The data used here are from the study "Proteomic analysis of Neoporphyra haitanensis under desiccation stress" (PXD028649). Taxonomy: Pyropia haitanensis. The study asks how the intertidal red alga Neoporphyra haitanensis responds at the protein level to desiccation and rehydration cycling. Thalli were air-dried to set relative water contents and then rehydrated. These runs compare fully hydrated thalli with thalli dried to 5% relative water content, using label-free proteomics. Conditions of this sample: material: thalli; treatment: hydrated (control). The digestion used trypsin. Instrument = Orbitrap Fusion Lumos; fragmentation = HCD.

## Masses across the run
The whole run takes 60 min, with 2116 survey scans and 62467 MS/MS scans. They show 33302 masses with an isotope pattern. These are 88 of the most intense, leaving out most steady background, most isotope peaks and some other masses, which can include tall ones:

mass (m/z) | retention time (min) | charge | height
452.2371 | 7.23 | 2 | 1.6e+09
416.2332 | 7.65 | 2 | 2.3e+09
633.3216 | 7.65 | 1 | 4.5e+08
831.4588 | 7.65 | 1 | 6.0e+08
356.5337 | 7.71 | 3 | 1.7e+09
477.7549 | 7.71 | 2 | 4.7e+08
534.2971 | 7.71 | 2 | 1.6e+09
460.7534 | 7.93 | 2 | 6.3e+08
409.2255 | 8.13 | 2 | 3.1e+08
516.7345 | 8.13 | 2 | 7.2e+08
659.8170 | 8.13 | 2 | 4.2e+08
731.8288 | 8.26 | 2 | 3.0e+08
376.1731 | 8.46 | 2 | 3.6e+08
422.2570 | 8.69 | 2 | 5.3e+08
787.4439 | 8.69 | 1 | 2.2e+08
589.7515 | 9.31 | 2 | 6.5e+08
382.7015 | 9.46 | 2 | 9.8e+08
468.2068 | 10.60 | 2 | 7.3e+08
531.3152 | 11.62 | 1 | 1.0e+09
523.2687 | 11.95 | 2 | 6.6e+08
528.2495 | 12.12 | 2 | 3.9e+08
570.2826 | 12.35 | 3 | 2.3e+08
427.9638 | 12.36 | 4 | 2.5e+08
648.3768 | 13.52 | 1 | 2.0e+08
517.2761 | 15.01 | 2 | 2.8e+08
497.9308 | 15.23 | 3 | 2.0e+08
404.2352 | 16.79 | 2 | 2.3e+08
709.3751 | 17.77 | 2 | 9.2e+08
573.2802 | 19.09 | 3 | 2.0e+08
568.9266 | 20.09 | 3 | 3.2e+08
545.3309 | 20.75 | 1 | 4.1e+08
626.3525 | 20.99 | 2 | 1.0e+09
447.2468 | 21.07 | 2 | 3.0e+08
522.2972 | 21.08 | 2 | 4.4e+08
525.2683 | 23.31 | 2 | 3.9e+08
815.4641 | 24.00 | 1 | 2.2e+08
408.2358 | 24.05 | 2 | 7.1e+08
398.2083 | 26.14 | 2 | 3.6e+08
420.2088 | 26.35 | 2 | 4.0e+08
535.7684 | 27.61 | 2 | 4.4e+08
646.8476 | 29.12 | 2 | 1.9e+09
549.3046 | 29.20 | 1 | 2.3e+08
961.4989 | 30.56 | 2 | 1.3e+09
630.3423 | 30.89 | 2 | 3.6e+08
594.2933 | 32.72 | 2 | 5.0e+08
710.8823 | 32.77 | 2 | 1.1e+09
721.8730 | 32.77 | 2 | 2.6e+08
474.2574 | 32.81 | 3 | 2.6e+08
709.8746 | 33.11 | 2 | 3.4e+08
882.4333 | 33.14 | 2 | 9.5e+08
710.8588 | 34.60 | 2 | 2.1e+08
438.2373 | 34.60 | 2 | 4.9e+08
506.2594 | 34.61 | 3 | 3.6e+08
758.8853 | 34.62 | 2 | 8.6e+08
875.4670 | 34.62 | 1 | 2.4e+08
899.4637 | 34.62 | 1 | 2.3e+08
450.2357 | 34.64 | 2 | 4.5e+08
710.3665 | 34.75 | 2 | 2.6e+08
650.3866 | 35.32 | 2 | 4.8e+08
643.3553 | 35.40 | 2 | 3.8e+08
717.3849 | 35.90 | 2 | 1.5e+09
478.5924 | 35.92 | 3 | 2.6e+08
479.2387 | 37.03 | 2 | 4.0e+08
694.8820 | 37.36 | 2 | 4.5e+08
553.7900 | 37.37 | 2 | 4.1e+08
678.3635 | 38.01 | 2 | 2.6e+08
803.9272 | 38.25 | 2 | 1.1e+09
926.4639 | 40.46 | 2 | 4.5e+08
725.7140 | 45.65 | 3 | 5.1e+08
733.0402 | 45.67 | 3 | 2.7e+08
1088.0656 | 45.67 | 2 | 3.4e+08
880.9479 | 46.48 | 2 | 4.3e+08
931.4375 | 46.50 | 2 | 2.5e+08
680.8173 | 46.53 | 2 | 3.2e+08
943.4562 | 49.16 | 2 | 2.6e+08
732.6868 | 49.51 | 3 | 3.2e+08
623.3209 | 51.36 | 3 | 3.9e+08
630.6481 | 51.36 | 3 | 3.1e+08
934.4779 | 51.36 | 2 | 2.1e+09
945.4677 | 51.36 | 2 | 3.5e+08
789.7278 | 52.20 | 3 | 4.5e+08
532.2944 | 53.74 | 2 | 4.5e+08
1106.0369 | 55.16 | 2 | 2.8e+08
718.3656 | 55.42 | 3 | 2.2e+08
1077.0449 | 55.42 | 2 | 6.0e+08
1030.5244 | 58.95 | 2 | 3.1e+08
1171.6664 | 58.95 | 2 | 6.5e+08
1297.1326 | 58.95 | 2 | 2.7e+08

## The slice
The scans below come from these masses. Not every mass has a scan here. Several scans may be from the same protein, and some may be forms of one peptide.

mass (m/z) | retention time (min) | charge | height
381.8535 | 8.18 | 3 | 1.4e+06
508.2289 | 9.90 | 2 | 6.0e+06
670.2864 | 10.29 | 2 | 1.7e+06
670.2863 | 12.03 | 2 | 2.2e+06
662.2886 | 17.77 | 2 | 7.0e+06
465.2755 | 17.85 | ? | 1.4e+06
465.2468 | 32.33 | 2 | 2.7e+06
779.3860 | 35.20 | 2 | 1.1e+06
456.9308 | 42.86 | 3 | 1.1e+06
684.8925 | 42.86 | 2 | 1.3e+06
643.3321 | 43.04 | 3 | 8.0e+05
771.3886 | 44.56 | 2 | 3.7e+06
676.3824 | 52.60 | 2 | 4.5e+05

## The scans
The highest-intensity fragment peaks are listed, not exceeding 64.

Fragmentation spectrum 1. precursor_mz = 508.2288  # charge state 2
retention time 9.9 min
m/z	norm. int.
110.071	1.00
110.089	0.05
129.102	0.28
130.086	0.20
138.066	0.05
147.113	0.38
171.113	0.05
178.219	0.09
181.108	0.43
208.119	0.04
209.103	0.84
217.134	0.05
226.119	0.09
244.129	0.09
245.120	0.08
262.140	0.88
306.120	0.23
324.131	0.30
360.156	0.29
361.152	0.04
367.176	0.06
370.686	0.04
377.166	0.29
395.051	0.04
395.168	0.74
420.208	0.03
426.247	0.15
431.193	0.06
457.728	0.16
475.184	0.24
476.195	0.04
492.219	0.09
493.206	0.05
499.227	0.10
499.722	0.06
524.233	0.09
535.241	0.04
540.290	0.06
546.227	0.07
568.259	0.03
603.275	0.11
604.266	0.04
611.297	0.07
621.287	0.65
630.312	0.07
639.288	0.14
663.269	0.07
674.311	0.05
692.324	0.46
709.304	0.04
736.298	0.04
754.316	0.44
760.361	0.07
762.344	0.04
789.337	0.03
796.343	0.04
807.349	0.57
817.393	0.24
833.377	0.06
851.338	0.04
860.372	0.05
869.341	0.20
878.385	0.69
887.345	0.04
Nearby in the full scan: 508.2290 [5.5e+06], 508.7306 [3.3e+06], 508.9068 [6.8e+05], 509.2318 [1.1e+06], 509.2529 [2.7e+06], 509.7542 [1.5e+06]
Labelled peaks:
y_1 +K 147.113
y_2 +D 262.140
y_3 +D 377.166
y_4 +F 524.233
y_5 +P 621.287
y_6 +A 692.324
y_7 +D 807.349
y_8 +A 878.385
b_2 +HA 209.103
b_3 +D 324.131
b_4 +A 395.168
b_5 +P 492.219
b_6 +F 639.288
b_7 +D 754.316
b_8 +D 869.341
y_1-18 129.102
y_1-17 130.086
y_2-18 244.129
y_5-18 603.275
y_5-17 604.266
y_6-18 674.311
y_7-18 789.337
y_8-18 860.372
b_3-18 306.120
b_7-18 736.298
b_8-18 851.338
a_2 181.108
a_6 611.297
precursor-18^2 499.227
int. PFD 360.156
int. DAPF 431.193
int. PFDD 475.184
immonium H 110.071
Top hit: HADAPFDDK - very high, 99%

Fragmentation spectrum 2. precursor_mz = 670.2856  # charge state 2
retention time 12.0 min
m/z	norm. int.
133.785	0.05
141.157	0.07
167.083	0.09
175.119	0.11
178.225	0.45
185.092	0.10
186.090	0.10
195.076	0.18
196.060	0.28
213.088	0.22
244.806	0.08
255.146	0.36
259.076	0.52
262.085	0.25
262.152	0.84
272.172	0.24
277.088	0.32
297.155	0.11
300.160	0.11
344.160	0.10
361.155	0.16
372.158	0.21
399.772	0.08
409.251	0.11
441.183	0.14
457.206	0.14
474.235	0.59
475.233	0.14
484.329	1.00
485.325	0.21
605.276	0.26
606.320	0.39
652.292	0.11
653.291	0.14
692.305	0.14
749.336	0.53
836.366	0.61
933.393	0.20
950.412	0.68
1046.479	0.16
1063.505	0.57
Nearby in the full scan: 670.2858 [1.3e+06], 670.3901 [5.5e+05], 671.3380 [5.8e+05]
Labelled peaks:
y_1 +R 175.119
y_2 +S 262.152
y_4 +PD 474.235
y_5 +M 605.276
y_6 +S 692.305
y_7 +G 749.336
y_8 +S 836.366
y_9 +N 950.412
y_10 +L 1063.505
b_2 +EM[+15.9949] 277.088
y_4-17 457.206
y_9-17 933.393
y_10-17 1046.479
b_2-64 213.088
b_2-18 259.076
b_3-18 372.158
Top hit: EM[+15.9949]LNSGSMPDSR - very high, 99%

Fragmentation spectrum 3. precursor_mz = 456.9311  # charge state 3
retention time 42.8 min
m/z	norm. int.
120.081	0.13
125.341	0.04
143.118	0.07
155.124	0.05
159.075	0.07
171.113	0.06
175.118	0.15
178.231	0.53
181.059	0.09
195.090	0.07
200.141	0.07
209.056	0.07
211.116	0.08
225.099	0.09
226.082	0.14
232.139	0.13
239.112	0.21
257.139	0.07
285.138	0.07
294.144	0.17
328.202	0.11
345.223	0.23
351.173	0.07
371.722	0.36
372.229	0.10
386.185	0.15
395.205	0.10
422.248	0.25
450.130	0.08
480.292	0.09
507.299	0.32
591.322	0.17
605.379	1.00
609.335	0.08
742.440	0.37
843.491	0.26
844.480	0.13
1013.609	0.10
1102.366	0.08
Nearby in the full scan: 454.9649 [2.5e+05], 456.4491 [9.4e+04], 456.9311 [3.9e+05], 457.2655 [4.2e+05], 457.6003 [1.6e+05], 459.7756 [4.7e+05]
Labelled peaks:
y_1 +R 175.118
y_2 +G 232.139
y_3 +I 345.223
y_5 +FI 605.379
y_6 +H 742.440
y_6^2 371.722
y_7 +T 843.491
y_7^2 422.248
y_9 +GI 1013.609
y_9^2 507.299
b_2-18 225.099
b_2-17 226.082
b_4-18 395.205
b_6-18 609.335
a_3 328.202
int. LG-28 143.118
int. LG 171.113
int. TH 239.112
int. HF-28 257.139
int. HF 285.138
int. THF 386.185
immonium F 120.081
Top hit: QNLGITHFIIGR - very high, 99%

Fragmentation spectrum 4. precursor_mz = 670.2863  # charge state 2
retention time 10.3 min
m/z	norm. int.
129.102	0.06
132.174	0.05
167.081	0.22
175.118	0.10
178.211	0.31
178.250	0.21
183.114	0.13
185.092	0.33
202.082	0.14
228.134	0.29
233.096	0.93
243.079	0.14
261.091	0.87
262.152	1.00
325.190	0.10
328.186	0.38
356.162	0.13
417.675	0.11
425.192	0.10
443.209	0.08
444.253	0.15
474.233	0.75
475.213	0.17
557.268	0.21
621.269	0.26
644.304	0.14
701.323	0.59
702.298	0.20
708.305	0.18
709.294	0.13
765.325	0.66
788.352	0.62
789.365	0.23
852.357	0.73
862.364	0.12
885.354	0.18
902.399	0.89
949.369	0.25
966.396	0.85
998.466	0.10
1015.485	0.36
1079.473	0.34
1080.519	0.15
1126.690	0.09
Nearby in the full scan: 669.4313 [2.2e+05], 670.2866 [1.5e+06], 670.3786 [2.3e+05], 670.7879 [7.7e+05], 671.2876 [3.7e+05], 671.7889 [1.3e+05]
Same precursor as scan 2, but 2 min earlier. A modification may sit on another residue here, which would move the fragments between the two sites. Shared peaks include that scan's y_1, y_2 and y_4.
Labelled peaks:
y_1 +R 175.118
y_2 +S 262.152
y_4 +PD 474.233
y_5 +M[+15.9949] 621.269
y_6 +S 708.305
y_7 +G 765.325
y_8 +S 852.357
y_9 +N 966.396
y_10 +L 1079.473
b_2 +EM 261.091
y_5-64 557.268
y_6-64 644.304
y_7-64 701.323
y_8-64 788.352
y_8-18^2 417.675
y_9-64 902.399
y_9-17 949.369
y_10-64 1015.485
b_2-18 243.079
b_3-18 356.162
a_2 233.096
int. NS 202.082
int. LN 228.134
Top hit: EMLNSGSM[+15.9949]PDSR - very high, 99%

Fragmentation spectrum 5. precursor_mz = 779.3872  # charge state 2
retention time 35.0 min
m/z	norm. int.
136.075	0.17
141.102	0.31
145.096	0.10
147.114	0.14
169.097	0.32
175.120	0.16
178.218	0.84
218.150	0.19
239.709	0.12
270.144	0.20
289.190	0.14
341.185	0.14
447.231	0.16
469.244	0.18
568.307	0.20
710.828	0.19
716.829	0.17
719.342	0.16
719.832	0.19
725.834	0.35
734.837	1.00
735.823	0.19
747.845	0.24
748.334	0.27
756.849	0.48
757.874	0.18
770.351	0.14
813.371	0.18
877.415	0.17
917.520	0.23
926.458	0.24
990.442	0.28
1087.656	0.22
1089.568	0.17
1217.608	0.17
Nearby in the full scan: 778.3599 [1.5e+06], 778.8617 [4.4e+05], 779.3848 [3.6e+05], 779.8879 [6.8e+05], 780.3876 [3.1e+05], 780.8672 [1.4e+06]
Labelled peaks:
y_1 +K 147.114
y_2 +A 218.150
y_3 +A 289.190
y_8 990.442
y_10 +QV 1217.608
b_2 +PA 169.097
b_3 +T 270.144
b_4 +A 341.185
b_5 +Q 469.244
b_6 +V 568.307
y_8-64 926.458
a_2 141.102
immonium Y 136.075
Top hit: PATAQVLM[+15.9949]DYYAAK - very high, 99%

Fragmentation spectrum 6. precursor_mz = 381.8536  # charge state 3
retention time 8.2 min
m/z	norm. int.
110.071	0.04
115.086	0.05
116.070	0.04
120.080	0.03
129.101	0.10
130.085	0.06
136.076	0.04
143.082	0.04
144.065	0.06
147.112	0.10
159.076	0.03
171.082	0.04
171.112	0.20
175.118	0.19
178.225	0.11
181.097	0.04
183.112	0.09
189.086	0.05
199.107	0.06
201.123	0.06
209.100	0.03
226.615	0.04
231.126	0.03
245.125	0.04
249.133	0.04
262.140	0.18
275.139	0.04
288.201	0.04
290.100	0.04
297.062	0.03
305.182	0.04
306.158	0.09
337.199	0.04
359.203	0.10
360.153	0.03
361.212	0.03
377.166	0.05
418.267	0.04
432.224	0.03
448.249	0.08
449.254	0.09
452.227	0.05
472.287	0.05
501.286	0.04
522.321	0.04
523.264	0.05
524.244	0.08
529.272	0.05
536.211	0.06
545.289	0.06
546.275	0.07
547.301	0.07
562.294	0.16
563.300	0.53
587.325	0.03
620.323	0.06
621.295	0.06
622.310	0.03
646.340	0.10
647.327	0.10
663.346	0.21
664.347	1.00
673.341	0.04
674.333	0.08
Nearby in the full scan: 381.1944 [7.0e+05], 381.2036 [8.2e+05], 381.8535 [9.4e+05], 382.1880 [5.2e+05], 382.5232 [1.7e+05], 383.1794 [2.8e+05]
Compared with scan 1, the neutral mass is about 128.10 Da heavier. Shared peaks include scan 1's y_1, y_2, y_3, y_4 and y_5. Shifted by that mass: scan 1's b_2 to 337.199 (b_3 here), b_3 to 452.227 (b_4 here), b_4 to 523.264 (b_5 here), b_5 to 620.323 (b_6 here).
Labelled peaks:
y_1 +K 147.112
y_2 +D 262.140
y_3 +D 377.166
y_3^2 189.086
y_4 +F 524.244
y_5 +P 621.295
b_3 +KHA 337.199
b_4 +D 452.227
b_4^2 226.615
b_5 +A 523.264
b_6 +P 620.323
y_1-18 129.101
y_1-17 130.085
b_2-17 249.133
immonium H 110.071
immonium F 120.080
Top hit: KHADAPFDDK - very high, 99%

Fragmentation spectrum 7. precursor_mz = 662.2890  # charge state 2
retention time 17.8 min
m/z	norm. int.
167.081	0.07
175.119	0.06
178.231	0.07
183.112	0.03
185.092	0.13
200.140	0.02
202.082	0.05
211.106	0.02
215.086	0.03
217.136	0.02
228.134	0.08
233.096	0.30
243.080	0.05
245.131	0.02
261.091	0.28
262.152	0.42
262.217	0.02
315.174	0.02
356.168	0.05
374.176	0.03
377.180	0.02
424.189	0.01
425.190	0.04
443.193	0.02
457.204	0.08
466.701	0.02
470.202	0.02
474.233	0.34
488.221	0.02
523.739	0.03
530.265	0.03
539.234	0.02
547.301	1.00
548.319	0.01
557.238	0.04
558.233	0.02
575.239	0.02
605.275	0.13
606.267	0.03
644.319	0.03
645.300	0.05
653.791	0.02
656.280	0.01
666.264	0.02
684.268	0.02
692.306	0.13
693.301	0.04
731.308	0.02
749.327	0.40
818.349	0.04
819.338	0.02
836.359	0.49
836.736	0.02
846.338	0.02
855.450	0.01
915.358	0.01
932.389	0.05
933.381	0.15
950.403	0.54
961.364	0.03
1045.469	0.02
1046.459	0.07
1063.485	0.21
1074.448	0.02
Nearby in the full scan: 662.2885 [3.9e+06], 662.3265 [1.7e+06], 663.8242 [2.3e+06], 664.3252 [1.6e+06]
Compared with scan 2, this peptide measures about 15.99 Da lighter. The peaks in common include that scan's y_2, y_4, y_5, y_6, y_7, y_8, y_9 and y_10. Moved by the same mass: scan 2's b_2 to 261.091.
Labelled peaks:
y_1 +R 175.119
y_2 +S 262.152
y_3 +D 377.180
y_4 +P 474.233
y_5 +M 605.275
y_6 +S 692.306
y_7 +G 749.327
y_8 +S 836.359
y_9 +N 950.403
y_10 +L 1063.485
b_2 +EM 261.091
b_3 +L 374.176
b_4 +N 488.221
y_4-17 457.204
y_8-18 818.349
y_8-17 819.338
y_9-18 932.389
y_9-17 933.381
y_9-18^2 466.701
y_10-18 1045.469
y_10-17 1046.459
y_10-17^2 523.739
b_2-18 243.080
b_3-18 356.168
b_5-18 557.238
a_2 233.096
int. LN-28 200.140
int. NS 202.082
int. ML-28 217.136
int. LN 228.134
int. ML 245.131
Top hit: EMLNSGSMPDSR - very high, 99%

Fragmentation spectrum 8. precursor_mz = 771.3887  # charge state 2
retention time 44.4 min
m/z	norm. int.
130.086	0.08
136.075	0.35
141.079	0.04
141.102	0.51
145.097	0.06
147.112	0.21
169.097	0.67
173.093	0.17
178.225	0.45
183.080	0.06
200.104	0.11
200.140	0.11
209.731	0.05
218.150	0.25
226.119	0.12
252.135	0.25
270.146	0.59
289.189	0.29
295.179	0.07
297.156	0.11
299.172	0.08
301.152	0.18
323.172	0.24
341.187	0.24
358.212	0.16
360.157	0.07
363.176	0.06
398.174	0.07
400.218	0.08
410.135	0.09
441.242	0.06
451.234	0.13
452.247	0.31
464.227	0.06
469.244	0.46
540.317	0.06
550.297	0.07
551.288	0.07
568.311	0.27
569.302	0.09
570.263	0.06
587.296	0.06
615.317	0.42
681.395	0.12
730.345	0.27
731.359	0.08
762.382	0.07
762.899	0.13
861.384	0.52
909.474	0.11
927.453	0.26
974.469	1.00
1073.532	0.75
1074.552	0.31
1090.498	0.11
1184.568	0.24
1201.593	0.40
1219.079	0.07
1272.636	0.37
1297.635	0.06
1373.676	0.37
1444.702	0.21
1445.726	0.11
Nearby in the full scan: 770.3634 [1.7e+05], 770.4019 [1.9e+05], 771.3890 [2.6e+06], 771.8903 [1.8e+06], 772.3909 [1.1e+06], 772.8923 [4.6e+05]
Against scan 5, this peptide measures about 16.00 Da lighter. The peaks in common include scan 5's b_2, b_3, b_4, b_5, b_6, y_1, y_2 and y_3. Moved by the same mass: scan 5's y_10 to 1201.593.
Labelled peaks:
y_1 +K 147.112
y_2 +A 218.150
y_3 +A 289.189
y_4 +Y 452.247
y_5 +Y 615.317
y_6 +D 730.345
y_7 +M 861.384
y_8 +L 974.469
y_9 +V 1073.532
y_10 +Q 1201.593
y_11 +A 1272.636
y_12 +T 1373.676
y_13 +A 1444.702
b_2 +PA 169.097
b_3 +T 270.146
b_4 +A 341.187
b_5 +Q 469.244
b_6 +V 568.311
b_7 +L 681.395
b_9 +MD 927.453
y_1-17 130.086
y_2-18 200.140
y_10-17 1184.568
b_3-18 252.135
b_4-18 323.172
b_5-18 451.234
b_6-18 550.297
b_6-17 551.288
a_2 141.102
a_6 540.317
precursor-18^2 762.382
int. AT-28 145.097
int. AT 173.093
int. AQ 200.104
int. AQV 299.172
int. TAQ 301.152
int. LMD 360.157
int. YYA 398.174
int. TAQV 400.218
immonium Y 136.075
Top hit: PATAQVLMDYYAAK - very high, 99%

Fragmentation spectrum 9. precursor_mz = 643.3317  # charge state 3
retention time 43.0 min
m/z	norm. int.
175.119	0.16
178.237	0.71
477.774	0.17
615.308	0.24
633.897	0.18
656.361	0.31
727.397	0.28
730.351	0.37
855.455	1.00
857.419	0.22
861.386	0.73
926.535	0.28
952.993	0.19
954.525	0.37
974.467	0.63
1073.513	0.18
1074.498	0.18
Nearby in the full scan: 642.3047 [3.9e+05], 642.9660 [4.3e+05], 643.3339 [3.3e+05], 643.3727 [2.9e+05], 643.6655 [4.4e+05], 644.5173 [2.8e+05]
Against scan 8, this peptide measures about 386.21 Da heavier. The peaks in common include that scan's y_5, y_6, y_7 and y_8. Shifted by that mass: scan 8's b_3 to 656.361 (b_6 here), b_4 to 727.397 (b_7 here), b_5 to 855.455 (b_8 here), b_6 to 954.525 (b_9 here).
Labelled peaks:
y_5 615.308
y_6 +D 730.351
y_7 +M 861.386
y_8 +L 974.467
b_6 656.361
b_7 +A 727.397
b_8 +Q 855.455
b_9 +V 954.525
b_9^2 477.774
a_9 926.535
Top hit: VMRPATAQVLMDYYAAK - high, 90%

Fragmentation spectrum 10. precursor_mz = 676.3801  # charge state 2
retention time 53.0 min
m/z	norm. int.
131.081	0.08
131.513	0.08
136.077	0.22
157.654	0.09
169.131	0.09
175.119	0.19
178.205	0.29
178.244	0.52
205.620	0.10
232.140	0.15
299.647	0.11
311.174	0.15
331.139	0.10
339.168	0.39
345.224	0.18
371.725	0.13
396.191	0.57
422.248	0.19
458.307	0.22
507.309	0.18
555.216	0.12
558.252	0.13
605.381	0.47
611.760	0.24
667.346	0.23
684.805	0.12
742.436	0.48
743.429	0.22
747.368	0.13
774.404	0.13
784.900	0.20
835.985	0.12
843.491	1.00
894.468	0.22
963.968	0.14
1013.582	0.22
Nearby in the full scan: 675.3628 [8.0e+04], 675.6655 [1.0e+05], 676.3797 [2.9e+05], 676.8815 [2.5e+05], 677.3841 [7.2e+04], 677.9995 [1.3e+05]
Against scan 3, the neutral mass is about 17.03 Da lighter. Shared peaks include that scan's y_1, y_2, y_3, y_5, y_6, y_6^2, y_7 and y_7^2.
Labelled peaks:
y_1 +R 175.119
y_2 +G 232.140
y_3 +I 345.224
y_4 +I 458.307
y_5 +F 605.381
y_6 +H 742.436
y_6^2 371.725
y_7 +T 843.491
y_7^2 422.248
y_9 +GI 1013.582
b_3 +[-17.0265]-QNL 339.168
b_4 +G 396.191
b_7 +ITH 747.368
a_3 311.174
Top hit: [-17.0265]-QNLGITHFIIGR - very high, 99%

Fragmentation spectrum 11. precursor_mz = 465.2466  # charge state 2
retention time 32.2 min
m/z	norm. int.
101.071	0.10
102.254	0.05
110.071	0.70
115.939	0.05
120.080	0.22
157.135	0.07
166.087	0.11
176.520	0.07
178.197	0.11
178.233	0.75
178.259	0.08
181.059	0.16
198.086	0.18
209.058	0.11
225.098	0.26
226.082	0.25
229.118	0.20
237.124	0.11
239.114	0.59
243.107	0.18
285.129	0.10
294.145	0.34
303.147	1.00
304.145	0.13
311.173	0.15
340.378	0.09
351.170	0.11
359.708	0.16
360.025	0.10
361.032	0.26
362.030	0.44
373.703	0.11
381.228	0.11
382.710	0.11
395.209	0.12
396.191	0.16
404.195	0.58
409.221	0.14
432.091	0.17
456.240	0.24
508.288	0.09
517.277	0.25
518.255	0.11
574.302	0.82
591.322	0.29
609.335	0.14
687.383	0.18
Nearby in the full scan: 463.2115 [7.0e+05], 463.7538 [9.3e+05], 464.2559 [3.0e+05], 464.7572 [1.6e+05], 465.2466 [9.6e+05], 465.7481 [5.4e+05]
Against scan 3, the neutral mass is about 439.29 Da lighter. Moved by the same mass: that scan's y_5 to 166.087 (y_1 here), y_6 to 303.147 (y_2 here), y_7 to 404.195 (y_3 here), y_9 to 574.302 (y_5 here).
Labelled peaks:
y_1 +F 166.087
y_2 +H 303.147
y_3 +T 404.195
y_4 +I 517.277
y_5 +G 574.302
y_6 +L 687.383
b_2 +QN 243.107
b_7^2 382.710
b_2-18 225.098
b_2-17 226.082
b_4-18 395.209
b_4-17 396.191
b_5-18 508.288
b_6-18 609.335
b_7-18^2 373.703
a_1 101.071
precursor-18^2 456.240
int. TH 239.114
int. GITH 409.221
immonium H 110.071
immonium F 120.080
Top hit: QNLGITHF - very high, 99%

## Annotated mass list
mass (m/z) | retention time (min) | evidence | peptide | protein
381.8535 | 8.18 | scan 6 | KHADAPFDDK | atps
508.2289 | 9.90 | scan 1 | HADAPFDDK | atps
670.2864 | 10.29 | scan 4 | EMLNSGSM[+15.9949]PDSR | atps
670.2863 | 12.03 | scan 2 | EM[+15.9949]LNSGSMPDSR | atps
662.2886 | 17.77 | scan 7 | EMLNSGSMPDSR | atps
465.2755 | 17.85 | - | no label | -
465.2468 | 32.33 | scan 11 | QNLGITHF | atps
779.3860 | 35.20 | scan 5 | PATAQVLM[+15.9949]DYYAAK | atps
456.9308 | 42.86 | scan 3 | QNLGITHFIIGR | atps
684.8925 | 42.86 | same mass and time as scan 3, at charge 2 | QNLGITHFIIGR | atps
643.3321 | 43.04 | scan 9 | VMRPATAQVLMDYYAAK | atps
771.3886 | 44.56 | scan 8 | PATAQVLMDYYAAK | atps
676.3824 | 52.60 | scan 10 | [-17.0265]-QNLGITHFIIGR | atps

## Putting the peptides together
- Scans 1, 2, 3, 4, 5, 6, 7, 8, 9, 10 and 11: 7 peptides of Sulfate adenylyltransferase (atps, Q60FC6, Pyropia yezoensis). These scans cover residues 305-326 and 386-414 of its 420 residues.